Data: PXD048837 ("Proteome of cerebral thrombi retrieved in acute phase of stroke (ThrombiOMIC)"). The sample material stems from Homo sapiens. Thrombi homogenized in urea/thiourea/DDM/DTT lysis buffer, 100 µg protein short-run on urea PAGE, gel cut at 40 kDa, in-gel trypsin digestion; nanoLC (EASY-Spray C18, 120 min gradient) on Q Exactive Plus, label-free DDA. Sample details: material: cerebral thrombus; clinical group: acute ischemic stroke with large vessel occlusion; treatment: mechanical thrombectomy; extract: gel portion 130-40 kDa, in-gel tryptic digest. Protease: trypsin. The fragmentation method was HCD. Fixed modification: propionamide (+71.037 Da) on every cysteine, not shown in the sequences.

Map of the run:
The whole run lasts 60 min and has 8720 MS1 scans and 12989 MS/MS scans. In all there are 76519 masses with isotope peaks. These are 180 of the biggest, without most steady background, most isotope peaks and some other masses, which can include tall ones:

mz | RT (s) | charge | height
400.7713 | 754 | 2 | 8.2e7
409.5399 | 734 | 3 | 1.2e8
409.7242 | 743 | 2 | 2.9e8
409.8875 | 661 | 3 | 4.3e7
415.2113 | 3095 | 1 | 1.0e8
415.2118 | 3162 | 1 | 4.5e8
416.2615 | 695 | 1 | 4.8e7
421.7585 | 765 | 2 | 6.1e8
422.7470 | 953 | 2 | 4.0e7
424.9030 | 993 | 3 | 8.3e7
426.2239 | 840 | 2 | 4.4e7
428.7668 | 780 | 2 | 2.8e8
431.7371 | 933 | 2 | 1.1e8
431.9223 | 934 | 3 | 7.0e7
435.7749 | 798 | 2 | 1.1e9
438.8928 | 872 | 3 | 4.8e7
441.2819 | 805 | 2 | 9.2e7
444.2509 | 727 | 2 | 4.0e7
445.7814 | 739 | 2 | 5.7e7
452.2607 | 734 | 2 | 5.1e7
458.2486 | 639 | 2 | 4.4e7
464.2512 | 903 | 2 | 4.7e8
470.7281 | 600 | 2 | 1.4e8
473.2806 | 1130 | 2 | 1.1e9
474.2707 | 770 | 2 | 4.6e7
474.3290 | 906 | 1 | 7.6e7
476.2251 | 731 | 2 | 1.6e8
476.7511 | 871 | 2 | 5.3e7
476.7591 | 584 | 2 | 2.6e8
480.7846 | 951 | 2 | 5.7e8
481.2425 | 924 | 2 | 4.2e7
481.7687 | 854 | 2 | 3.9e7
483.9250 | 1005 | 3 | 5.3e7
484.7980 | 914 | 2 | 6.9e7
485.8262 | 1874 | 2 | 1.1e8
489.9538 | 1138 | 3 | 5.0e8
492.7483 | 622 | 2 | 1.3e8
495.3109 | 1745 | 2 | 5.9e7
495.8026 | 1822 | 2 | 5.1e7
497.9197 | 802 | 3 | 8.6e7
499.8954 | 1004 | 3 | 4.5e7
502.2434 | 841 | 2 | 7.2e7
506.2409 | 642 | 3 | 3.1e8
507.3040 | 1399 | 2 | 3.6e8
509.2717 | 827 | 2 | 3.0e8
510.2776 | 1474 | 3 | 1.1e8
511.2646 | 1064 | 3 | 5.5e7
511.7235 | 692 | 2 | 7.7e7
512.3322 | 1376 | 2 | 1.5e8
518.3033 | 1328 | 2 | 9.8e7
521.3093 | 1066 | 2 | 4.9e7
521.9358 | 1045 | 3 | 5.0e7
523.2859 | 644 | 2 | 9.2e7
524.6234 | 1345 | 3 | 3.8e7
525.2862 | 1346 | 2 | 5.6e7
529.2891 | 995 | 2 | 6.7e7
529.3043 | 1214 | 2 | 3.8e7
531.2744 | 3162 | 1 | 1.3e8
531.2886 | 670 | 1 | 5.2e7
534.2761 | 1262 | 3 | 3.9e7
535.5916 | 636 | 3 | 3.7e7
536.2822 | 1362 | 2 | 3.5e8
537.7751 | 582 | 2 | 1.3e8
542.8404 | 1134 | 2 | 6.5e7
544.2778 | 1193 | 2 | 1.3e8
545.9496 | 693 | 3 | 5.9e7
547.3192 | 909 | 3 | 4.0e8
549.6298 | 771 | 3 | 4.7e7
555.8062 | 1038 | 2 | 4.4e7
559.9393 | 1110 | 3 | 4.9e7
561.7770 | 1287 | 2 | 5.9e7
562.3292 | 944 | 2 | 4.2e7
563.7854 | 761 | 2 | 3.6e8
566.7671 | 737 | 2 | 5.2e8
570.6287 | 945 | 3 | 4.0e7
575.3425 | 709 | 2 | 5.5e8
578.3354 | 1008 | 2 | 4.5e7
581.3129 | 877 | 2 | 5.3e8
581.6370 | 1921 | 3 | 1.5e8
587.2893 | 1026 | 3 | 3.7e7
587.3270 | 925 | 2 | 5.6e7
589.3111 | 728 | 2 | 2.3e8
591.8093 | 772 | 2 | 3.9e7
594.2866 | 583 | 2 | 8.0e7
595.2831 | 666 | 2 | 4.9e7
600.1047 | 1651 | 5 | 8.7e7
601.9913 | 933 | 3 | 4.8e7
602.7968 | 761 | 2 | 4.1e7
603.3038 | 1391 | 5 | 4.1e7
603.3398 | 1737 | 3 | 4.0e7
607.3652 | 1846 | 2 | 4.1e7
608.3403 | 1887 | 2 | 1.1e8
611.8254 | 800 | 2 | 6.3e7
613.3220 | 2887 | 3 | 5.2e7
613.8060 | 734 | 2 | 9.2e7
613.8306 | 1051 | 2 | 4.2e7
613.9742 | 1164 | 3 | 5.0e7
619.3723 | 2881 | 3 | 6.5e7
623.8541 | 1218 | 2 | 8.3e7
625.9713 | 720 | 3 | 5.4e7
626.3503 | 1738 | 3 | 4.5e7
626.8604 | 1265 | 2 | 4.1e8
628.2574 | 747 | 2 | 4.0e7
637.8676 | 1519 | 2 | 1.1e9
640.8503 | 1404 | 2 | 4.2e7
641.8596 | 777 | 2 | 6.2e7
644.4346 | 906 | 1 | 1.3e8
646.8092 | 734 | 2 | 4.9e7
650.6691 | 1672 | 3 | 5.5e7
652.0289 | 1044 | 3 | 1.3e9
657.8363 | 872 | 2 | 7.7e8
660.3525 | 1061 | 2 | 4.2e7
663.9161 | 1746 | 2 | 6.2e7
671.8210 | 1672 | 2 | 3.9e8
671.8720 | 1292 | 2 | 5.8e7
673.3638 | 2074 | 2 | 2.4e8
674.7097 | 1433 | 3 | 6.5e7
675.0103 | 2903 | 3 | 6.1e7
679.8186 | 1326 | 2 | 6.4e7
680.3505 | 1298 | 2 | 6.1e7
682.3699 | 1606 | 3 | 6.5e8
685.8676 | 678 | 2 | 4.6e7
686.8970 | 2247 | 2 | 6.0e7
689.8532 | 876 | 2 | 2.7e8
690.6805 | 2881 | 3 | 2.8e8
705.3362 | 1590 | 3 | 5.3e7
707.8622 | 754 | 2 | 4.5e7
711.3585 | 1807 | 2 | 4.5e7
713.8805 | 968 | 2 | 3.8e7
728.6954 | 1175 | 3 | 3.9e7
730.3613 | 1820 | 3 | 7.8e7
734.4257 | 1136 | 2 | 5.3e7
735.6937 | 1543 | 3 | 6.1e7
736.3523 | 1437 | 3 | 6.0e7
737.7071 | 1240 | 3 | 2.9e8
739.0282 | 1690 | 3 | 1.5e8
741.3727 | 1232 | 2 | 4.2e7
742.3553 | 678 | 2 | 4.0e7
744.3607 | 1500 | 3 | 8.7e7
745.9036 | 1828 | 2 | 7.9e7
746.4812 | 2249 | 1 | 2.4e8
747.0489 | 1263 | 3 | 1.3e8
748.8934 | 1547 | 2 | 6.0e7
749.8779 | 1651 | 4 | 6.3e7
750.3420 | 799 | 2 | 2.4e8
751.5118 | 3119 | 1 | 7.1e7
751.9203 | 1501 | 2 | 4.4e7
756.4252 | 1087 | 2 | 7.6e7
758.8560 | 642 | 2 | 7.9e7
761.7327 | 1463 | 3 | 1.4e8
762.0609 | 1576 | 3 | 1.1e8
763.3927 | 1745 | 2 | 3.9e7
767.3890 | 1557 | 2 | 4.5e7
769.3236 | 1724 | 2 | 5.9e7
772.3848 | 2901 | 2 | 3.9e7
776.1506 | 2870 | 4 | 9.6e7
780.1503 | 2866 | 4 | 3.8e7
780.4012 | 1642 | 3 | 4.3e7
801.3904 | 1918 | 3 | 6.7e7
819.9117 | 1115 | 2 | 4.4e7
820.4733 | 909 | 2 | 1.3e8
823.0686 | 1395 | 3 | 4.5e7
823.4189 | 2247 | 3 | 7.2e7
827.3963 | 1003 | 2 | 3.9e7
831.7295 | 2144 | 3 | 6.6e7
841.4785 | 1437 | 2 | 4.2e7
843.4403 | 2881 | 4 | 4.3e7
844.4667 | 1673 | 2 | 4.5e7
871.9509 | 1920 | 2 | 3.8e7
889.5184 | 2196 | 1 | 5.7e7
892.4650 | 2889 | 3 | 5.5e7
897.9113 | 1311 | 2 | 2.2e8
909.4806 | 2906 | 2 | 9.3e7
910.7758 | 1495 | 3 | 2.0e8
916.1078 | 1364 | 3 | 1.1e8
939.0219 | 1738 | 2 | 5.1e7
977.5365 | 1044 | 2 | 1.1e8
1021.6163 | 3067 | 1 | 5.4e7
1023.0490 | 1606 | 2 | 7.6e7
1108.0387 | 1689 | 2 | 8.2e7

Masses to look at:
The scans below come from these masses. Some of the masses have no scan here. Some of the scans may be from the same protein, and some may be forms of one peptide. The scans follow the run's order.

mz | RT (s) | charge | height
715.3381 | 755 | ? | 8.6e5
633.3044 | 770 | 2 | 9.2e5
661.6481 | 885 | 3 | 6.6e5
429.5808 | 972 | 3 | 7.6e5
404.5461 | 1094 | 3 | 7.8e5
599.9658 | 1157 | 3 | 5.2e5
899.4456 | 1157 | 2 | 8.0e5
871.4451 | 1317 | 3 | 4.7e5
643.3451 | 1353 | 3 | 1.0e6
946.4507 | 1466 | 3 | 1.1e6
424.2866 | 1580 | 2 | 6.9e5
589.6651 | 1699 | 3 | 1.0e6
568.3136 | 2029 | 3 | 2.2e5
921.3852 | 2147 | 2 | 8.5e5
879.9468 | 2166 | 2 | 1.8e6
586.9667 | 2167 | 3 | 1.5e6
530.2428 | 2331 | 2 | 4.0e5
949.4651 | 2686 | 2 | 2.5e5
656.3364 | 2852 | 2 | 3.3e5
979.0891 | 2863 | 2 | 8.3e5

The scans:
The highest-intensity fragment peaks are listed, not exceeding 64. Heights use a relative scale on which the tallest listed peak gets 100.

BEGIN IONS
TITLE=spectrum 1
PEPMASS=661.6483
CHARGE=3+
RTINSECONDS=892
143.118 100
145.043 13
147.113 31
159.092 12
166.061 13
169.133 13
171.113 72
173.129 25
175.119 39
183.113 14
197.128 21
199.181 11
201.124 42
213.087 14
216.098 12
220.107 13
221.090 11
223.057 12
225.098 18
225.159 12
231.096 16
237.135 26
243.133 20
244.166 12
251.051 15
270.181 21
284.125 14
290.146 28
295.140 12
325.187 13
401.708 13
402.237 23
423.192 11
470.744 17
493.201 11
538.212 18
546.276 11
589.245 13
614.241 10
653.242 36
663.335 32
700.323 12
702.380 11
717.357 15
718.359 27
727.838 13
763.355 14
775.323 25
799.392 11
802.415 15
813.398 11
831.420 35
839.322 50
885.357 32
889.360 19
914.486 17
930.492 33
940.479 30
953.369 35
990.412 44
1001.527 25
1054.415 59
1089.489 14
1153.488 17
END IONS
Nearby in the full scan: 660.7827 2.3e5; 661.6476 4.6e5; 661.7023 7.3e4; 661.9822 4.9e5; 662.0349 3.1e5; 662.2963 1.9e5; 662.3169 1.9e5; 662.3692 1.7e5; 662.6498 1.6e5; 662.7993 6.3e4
Best candidate: VPDASQDDGPAVERPSTEL - highly likely, 90%
Source protein: Prostaglandin G/H synthase 1 (PTGS1, P23219)
Interpreted peaks:
y7: 831.420
y8: 930.492
b9: 885.357
y9: 1001.527
b2: 197.128
y2-H2O: 243.133
a2: 169.133
y6: 702.380
y5: 546.276

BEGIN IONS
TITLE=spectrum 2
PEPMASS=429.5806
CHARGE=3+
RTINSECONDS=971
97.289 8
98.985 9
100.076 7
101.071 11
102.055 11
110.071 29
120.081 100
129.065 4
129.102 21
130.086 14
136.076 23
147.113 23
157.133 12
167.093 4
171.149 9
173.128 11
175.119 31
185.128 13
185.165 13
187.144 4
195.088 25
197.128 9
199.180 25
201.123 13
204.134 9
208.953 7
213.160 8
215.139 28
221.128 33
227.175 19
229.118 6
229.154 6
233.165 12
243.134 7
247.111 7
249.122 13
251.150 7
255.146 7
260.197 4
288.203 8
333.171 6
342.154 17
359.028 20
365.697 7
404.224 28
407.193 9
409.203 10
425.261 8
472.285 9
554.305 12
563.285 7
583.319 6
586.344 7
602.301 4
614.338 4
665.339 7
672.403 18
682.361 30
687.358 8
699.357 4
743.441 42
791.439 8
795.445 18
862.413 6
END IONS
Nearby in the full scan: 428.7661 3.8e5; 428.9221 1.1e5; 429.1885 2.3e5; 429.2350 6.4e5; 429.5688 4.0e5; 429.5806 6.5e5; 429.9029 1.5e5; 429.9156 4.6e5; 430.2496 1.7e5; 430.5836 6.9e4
Best candidate: VIIVQACRGEK - highly likely, 90%
Source protein: Caspase-5 (CASP5, P51878)
Interpreted peaks:
y1: 147.113
y1-H2O: 129.102
y1-NH3: 130.086
a2: 185.165
immonium Q: 101.071
immonium E: 102.055
b2: 213.160
y3: 333.171
y7: 862.413
y3 2+: 167.093

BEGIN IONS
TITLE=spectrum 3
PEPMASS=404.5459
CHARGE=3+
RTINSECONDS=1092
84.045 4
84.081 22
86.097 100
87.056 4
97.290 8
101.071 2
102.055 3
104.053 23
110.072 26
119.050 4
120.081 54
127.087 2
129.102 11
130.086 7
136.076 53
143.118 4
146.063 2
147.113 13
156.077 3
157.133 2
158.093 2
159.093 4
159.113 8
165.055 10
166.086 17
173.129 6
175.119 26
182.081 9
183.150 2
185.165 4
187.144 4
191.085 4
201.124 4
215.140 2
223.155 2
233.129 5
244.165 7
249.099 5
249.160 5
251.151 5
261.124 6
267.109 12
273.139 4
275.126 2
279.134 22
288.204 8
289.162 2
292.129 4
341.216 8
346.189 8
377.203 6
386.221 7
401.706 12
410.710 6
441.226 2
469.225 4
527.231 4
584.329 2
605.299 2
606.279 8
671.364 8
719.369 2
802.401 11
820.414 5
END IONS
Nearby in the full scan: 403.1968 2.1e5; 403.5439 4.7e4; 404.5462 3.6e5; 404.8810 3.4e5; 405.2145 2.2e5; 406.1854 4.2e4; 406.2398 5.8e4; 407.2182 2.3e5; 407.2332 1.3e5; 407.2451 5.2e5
Best candidate: no reliable match

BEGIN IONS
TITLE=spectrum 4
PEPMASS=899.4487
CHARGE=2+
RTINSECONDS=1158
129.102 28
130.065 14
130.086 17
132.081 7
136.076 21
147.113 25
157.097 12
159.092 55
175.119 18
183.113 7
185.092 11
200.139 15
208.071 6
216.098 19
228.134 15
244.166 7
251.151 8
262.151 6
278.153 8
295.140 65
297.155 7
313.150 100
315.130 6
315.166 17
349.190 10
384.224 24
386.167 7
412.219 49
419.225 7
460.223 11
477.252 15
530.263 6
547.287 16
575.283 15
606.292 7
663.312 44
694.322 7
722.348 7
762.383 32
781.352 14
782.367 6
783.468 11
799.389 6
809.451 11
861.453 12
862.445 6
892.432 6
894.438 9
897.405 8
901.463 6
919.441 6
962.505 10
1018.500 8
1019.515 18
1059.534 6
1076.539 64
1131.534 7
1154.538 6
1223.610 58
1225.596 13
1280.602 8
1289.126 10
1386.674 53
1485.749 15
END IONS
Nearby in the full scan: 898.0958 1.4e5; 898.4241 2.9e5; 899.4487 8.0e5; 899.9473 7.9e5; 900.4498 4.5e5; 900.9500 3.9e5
Best candidate: PSQVYFGGTVVGEQAMK - almost certain, 99%
Source protein: Integrin alpha-6 (ITGA6, P23229)
Interpreted peaks:
b3: 313.150
b3-H2O: 295.140
y11: 1076.539
y12: 1223.610
y13: 1386.674
b4: 412.219
y6: 663.312
y7: 762.383
y1-H2O: 129.102
y1: 147.113
a4: 384.224
immonium Y: 136.076
int(SQ): 216.098
y10: 1019.515
int(SQV): 315.166
y1-NH3: 130.086
a5: 547.287
y14: 1485.749
y4: 477.252
int(QV-CO): 200.139
int(QV): 228.134
b5: 575.283
a2: 157.097
y8: 861.453
y4-NH3: 460.223
b2: 185.092
y3: 349.190
y9: 962.505
y2: 278.153
b10-H2O: 1018.500
y5: 606.292
int(GEQA): 386.167
int(SQV-H2O): 297.155
b6: 722.348
y11-NH3 2+: 530.263
int(GEQ): 315.130

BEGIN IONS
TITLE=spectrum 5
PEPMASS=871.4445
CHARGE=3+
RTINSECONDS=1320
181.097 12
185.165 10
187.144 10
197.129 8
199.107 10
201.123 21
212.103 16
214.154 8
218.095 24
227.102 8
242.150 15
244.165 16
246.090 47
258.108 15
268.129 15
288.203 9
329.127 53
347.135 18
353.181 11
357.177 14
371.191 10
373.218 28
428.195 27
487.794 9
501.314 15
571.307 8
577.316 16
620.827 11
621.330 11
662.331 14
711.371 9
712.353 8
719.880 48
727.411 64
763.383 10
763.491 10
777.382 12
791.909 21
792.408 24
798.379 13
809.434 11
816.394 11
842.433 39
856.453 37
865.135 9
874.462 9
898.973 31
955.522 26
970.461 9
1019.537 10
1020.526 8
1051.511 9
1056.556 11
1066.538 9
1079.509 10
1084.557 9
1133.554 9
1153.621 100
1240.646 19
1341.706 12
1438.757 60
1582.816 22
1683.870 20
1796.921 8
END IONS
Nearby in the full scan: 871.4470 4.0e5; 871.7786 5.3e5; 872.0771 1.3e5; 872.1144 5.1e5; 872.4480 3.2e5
Best candidate: NMTVEQLLTGSPTSPTVEPEKPTR - almost certain, 99%
Source protein: (E3-independent) E2 ubiquitin-conjugating enzyme (UBE2O, Q9C0C9)
Interpreted peaks:
y10: 1153.621
y6: 727.411
y13: 1438.757
b3-H2O: 329.127
y13 2+: 719.880
b2: 246.090
y16 2+: 842.433
y7: 856.453
y17 2+: 898.973
y3: 373.218
b4-H2O: 428.195
y8: 955.522
y15 2+ isotope: 792.408
a2: 218.095
y15: 1582.816
y15 2+: 791.909
int(TV): 201.123
y16: 1683.870
y11: 1240.646
b3: 347.135
y10 2+: 577.316
int(EQ): 258.108
int(QL): 242.150
y4: 501.314
int(VEQ): 357.177
b7-H2O: 798.379
y12: 1341.706
int(PT-H2O): 181.097
int(EQL-H2O): 353.181
b7: 816.394
y11 2+ isotope: 621.330
y11 2+: 620.827
y9: 1056.556
y14 2+: 763.383
int(PT): 199.107
int(EQL): 371.191
y19 2+: 1019.537
y13-NH3 2+: 711.371
int(EP): 227.102
int(QL-CO): 214.154
y17: 1796.921

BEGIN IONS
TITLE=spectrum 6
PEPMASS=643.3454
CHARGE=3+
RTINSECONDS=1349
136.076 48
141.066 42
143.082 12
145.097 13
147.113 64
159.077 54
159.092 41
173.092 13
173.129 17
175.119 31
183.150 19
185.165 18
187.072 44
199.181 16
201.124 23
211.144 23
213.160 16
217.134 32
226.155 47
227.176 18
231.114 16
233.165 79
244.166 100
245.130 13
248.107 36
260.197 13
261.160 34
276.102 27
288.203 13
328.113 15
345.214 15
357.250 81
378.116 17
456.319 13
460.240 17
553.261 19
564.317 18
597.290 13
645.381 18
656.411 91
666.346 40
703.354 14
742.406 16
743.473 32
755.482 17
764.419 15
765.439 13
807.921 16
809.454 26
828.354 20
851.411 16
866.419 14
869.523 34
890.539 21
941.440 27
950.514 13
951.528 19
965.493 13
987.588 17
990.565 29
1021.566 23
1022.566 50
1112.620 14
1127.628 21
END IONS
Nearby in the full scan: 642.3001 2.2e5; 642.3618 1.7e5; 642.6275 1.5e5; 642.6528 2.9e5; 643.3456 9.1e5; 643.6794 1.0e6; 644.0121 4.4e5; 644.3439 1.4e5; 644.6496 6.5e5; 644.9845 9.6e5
Best candidate: TCPKPDDLPFSTVVPLK - almost certain, 99%
Source protein: Beta-2-glycoprotein 1 (APOH, P02749)
Interpreted peaks:
y3: 357.250
y1: 147.113
a2: 248.107
y7: 743.473
b2: 276.102
b8: 941.440
y8: 890.539
b7: 828.354
y9: 987.588
y2: 260.197
y4: 456.319

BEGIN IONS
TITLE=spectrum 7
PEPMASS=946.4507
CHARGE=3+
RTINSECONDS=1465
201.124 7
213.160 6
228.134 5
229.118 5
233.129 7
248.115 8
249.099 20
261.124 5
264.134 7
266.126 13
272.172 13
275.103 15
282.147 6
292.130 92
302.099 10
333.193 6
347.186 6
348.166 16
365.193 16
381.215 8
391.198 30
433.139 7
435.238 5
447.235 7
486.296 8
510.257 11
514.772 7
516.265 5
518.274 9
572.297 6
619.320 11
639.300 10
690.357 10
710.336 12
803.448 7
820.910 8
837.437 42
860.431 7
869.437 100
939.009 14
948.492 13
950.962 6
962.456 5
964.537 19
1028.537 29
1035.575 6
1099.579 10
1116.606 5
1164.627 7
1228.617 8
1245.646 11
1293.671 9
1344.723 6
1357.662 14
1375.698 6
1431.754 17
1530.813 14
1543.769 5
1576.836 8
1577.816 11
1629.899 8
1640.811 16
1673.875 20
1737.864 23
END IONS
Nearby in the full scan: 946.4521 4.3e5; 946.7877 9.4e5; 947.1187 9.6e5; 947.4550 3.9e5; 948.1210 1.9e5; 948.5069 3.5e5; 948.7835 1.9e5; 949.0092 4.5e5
Best candidate: YQVLDGEMYPPSVEEAPVLM[+15.9949]HYPR with an M+1 precursor - almost certain, 98%
Source protein: Prostaglandin G/H synthase 1 (PTGS1, P23219)
Interpreted peaks:
y15 2+: 869.437
b2: 292.130
y15-CH4SO 2+: 837.437
b3: 391.198
y8: 1028.537
y15: 1737.864
y15-CH4SO: 1673.875
y8-CH4SO: 964.537
y14: 1640.811
b2-NH3: 275.103
y11: 1357.662
y2: 272.172
int(PPSVE): 510.257
int(DGE): 302.099
y9: 1099.579
int(PPSVEE): 639.300
y14 2+: 820.910
int(PPSV): 381.215
y10: 1228.617
y8 2+: 514.772
int(DGEM): 433.139
int(YP-CO): 233.129
int(LD-CO): 201.124
y15-H2O 2+: 860.431
a2: 264.134
y4: 572.297
y16 2+: 950.962
int(PPS): 282.147
y9-CH4SO: 1035.575
int(VL): 213.160
int(QV): 228.134
y3: 435.238
int(LD): 229.118
y13: 1543.769
int(YP): 261.124

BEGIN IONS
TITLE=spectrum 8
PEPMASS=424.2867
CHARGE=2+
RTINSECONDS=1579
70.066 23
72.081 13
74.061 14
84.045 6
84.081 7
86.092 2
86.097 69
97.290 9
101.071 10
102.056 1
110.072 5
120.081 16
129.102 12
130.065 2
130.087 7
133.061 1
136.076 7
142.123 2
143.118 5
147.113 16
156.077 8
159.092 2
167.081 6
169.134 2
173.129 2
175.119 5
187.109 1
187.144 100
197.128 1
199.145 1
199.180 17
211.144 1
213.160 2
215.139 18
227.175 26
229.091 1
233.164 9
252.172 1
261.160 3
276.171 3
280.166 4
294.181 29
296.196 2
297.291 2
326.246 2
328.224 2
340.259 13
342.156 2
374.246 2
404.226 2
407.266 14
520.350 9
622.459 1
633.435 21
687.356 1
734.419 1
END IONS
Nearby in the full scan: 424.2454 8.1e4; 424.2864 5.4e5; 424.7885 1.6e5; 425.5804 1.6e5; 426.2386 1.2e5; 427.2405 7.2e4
Best candidate: TLLIIFK - highly likely, 95%
Source protein: Rho GTPase-activating protein 1 (ARHGAP1, Q07960) (or a close relative)
Interpreted peaks:
a2: 187.144
immonium L/I: 86.097
y2: 294.181
int(LL): 227.175
y5: 633.435
b2: 215.139
int(LL-CO): 199.180
y1: 147.113
immonium F: 120.081
a1: 74.061
y3: 407.266
int(LLI): 340.259
y1-H2O: 129.102
y4: 520.350
int(IF-CO): 233.164
immonium K-NH3: 84.081
y1-NH3: 130.087
int(IF): 261.160
y2-H2O: 276.171
int(IIF): 374.246
b3: 328.224
b2-H2O: 197.128

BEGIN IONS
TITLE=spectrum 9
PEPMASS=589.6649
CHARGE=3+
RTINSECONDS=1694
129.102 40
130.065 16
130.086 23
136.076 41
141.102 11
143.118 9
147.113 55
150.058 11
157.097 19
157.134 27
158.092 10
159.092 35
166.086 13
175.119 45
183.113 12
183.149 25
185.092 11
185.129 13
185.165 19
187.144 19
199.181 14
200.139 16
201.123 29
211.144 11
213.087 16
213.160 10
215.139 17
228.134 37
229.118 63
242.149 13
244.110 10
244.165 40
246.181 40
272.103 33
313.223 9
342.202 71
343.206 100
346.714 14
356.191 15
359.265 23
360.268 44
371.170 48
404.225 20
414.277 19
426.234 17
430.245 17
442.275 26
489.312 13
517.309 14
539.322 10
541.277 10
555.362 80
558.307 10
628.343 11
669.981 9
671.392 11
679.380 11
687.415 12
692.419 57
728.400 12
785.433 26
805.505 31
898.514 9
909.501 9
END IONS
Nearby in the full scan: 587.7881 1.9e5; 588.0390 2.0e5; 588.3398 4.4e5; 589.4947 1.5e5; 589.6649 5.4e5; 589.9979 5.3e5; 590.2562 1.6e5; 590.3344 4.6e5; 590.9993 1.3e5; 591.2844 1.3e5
Best candidate: PLTNLGTATLNIQWPK - almost certain, 99%
Source protein: Integrin alpha-6 (ITGA6, P23229)
Interpreted peaks:
y1: 147.113
y1-H2O: 129.102
y2: 244.165
immonium W: 159.092
y6: 785.433
a2: 183.149
y1-NH3: 130.086
b4: 426.234
y3: 430.245
int(NIQ): 356.191
y13 2+: 728.400
b2: 211.144
y5: 671.392
b7-H2O: 679.380
y4: 558.307
b5: 539.322
y4-NH3: 541.277
y7: 898.514

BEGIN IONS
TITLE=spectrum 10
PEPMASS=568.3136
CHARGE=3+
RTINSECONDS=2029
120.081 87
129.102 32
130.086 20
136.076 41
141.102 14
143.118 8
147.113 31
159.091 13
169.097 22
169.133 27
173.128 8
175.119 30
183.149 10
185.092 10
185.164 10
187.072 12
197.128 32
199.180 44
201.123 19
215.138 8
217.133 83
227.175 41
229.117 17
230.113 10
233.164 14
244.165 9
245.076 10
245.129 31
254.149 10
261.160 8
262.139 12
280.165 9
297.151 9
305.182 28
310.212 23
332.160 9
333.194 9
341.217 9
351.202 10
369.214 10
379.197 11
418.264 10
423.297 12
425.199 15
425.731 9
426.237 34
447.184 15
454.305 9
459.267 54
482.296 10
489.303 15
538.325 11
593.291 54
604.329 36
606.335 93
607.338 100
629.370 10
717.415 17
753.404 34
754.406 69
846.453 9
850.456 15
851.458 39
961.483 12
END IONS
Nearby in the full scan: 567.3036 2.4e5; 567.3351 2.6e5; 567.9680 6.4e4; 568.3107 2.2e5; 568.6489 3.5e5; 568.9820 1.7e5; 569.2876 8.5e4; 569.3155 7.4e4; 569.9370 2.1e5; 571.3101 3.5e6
Best candidate: APSIIFIDELDAIGTK - almost certain, 99%
Source protein: 26S proteasome regulatory subunit 6A (PSMC3, P17980)
Interpreted peaks:
immonium F: 120.081
y6: 604.329
y1-H2O: 129.102
y1: 147.113
y3: 305.182
b2: 169.097
y1-NH3: 130.086
y4-NH3 2+: 201.123
y7: 717.415
y5: 489.303
a2: 141.102
y9: 961.483
b5: 482.296
b4: 369.214
b4-H2O: 351.202
y4: 418.264
b6: 629.370
y8: 846.453
a5: 454.305
a4: 341.217

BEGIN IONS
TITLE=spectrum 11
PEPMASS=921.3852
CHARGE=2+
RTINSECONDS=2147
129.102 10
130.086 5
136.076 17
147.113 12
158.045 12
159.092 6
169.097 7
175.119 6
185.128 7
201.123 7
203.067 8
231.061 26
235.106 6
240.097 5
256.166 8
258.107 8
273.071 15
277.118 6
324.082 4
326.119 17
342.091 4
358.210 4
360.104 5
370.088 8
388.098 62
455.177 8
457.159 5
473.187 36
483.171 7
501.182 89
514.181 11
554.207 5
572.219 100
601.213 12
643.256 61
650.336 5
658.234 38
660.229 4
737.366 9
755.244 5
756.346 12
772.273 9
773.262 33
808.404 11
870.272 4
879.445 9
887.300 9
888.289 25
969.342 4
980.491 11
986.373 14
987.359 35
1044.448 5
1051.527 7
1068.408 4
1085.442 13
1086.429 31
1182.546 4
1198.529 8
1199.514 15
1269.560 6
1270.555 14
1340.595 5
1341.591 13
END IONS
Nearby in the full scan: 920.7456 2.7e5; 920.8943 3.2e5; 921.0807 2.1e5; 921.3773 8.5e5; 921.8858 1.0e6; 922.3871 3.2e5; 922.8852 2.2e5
Best candidate: not identified

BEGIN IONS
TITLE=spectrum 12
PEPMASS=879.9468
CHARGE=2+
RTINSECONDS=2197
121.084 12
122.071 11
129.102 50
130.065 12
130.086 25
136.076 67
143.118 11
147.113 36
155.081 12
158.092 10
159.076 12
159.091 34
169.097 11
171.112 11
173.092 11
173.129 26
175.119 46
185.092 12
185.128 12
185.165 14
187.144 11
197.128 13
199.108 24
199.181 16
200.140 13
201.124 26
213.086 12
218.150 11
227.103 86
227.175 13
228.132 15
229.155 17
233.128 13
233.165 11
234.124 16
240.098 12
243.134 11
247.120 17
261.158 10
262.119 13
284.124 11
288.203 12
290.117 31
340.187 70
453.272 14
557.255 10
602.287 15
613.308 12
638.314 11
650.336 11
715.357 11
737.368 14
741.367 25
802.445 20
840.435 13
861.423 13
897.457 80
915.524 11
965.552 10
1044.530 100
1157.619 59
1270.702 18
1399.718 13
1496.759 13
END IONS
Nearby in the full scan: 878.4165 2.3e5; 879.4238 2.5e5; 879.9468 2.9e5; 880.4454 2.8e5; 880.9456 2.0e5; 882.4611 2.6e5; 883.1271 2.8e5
Best candidate: FDPELLFGVQFQYR - almost certain, 99%
Source protein: Prostaglandin G/H synthase 1 (PTGS1, P23219)
Interpreted peaks:
y8: 1044.530
y7: 897.457
int(PEL): 340.187
immonium Y: 136.076
y9: 1157.619
y1: 175.119
y5: 741.367
y10: 1270.702
b5: 602.287
int(PELL): 453.272
y11: 1399.718
y6: 840.435
y4: 613.308
b6: 715.357
y1-NH3: 158.092

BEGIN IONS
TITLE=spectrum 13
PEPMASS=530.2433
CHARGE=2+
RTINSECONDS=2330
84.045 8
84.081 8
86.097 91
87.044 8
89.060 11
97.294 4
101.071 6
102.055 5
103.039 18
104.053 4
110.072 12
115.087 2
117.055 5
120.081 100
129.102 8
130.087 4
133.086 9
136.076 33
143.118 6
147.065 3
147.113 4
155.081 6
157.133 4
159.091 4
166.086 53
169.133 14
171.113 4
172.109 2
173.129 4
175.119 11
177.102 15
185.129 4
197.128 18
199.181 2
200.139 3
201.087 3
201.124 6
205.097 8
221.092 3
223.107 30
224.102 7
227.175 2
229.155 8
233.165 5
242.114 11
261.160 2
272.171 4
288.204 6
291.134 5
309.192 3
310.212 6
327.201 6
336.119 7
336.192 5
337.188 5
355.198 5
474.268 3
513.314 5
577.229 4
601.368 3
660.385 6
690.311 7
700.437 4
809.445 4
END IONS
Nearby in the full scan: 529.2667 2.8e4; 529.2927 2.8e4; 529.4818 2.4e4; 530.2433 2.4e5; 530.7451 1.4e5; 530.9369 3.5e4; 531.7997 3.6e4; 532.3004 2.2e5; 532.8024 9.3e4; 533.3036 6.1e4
Best candidate: YGDPGSLFGF - almost certain, 99%
Source protein: Integrin alpha-6 (ITGA6, P23229)
Interpreted peaks:
immonium F: 120.081
immonium L/I: 86.097
y1: 166.086
immonium Y: 136.076
y2: 223.107
int(PGS): 242.114
y2-H2O: 205.097
int(PGS-H2O): 224.102
b7: 690.311
b3: 336.119
int(SL): 201.124
int(PG): 155.081
int(LF-CO): 233.165
int(PGSL): 355.198
int(SL-CO): 173.129
b6: 577.229
b2: 221.092
int(LF): 261.160

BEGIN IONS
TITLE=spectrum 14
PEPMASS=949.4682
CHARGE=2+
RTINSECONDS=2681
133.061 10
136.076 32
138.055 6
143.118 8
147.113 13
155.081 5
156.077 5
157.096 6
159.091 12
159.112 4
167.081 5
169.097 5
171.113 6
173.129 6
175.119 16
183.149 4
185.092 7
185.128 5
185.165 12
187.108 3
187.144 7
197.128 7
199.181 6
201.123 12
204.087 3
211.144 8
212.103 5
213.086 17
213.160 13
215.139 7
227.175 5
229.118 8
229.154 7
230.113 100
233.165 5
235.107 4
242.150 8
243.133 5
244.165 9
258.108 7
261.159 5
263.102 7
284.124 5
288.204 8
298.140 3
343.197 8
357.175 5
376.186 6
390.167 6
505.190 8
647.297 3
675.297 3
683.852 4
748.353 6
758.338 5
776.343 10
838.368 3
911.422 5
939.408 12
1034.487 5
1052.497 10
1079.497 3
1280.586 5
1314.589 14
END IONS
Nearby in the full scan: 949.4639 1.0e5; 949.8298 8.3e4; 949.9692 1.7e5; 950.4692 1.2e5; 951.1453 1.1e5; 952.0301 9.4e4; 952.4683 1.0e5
Best candidate: TPYEDGLYLFDIQLPN - highly likely, 90%
Source protein: (E3-independent) E2 ubiquitin-conjugating enzyme (UBE2O, Q9C0C9)
Interpreted peaks:
y2: 230.113
immonium Y: 136.076
y2-NH3: 213.086
b11: 1314.589
b8: 939.408
int(DI-CO): 201.123
y1: 133.061
b9: 1052.497
b7: 776.343
int(IQ): 242.150
int(DI): 229.118
y3: 343.197
int(PYED): 505.190
int(LP): 211.144
int(FD): 263.102
a2: 171.113
int(LFD): 376.186
a7: 748.353
int(PYE): 390.167
int(LF-CO): 233.165
y2-H2O: 212.103
int(LF): 261.159
b9-H2O: 1034.487
int(DIQ): 357.175
b7-H2O: 758.338
int(LP-CO): 183.149
int(FD-CO): 235.107
int(PYEDGL): 675.297

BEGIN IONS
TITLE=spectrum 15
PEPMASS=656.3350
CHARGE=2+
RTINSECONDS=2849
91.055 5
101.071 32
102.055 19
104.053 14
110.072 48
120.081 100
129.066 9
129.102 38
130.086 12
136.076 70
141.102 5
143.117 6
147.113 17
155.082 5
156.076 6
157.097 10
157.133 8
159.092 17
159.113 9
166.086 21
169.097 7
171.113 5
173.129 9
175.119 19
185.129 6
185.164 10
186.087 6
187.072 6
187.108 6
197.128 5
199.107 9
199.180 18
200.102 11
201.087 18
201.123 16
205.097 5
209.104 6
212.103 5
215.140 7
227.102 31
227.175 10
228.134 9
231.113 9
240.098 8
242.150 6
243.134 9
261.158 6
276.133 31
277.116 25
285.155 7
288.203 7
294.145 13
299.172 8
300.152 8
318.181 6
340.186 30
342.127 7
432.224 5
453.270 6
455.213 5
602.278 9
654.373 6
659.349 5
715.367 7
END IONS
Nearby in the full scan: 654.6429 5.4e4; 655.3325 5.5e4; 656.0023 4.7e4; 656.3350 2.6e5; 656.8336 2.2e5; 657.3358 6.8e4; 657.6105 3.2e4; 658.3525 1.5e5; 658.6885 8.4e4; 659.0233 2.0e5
Compared with scan 12, the neutral mass is about 447.22 Da lighter. Recurring here: scan 12's b5 and b6. Shifted by that mass: that scan's y4 to 166.086 (y1 here), y5 to 294.145 (y2 here).
Best candidate: FDPELLFGVQF - more likely than not, 80%
Source protein: Prostaglandin G/H synthase 1 (PTGS1, P23219), if the peptide is right
Interpreted peaks:
immonium F: 120.081
immonium Q: 101.071
y2-H2O: 276.133
y2-NH3: 277.116
y1: 166.086
immonium E: 102.055
y2: 294.145
b5: 602.278
b6: 715.367
y4-H2O: 432.224

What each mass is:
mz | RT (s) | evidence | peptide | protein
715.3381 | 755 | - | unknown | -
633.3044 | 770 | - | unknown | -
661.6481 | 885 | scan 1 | VPDASQDDGPAVERPSTEL | PTGS1
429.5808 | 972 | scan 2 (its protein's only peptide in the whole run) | VIIVQACRGEK | CASP5 (rests on one peptide)
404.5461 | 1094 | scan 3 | unknown | -
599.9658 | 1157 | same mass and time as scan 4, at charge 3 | PSQVYFGGTVVGEQAMK | ITGA6
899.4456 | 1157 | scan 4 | PSQVYFGGTVVGEQAMK | ITGA6
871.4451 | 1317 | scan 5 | NMTVEQLLTGSPTSPTVEPEKPTR | UBE2O
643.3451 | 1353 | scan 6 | TCPKPDDLPFSTVVPLK | APOH
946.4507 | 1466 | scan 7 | YQVLDGEMYPPSVEEAPVLM[+15.9949]HYPR with an M+1 precursor | PTGS1
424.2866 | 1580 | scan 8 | TLLIIFK | ARHGAP1 (or a close relative)
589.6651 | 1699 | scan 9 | PLTNLGTATLNIQWPK | ITGA6
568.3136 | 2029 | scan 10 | APSIIFIDELDAIGTK | PSMC3
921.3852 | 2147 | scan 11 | unknown | -
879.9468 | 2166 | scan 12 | FDPELLFGVQFQYR | PTGS1
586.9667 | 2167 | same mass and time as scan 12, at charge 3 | FDPELLFGVQFQYR | PTGS1
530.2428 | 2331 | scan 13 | YGDPGSLFGF | ITGA6
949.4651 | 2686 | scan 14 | TPYEDGLYLFDIQLPN | UBE2O
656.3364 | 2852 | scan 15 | FDPELLFGVQF (uncertain) | PTGS1, if the peptide is right
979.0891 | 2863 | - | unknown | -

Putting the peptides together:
- Scans 1, 7 and 12: 3 peptides of Prostaglandin G/H synthase 1 (PTGS1, P23219). These scans cover residues 253-276, 360-373 and 581-599 of its 599 residues. Scan 15 may belong here too.
- Scans 4, 9 and 13: 3 peptides of Integrin alpha-6 (ITGA6, P23229). These scans cover residues 37-46, 844-860 and 881-896 of its 1130 residues.
- Scans 5 and 14: 2 peptides of (E3-independent) E2 ubiquitin-conjugating enzyme (UBE2O, Q9C0C9). These scans cover residues 826-849 and 995-1010 of its 1292 residues.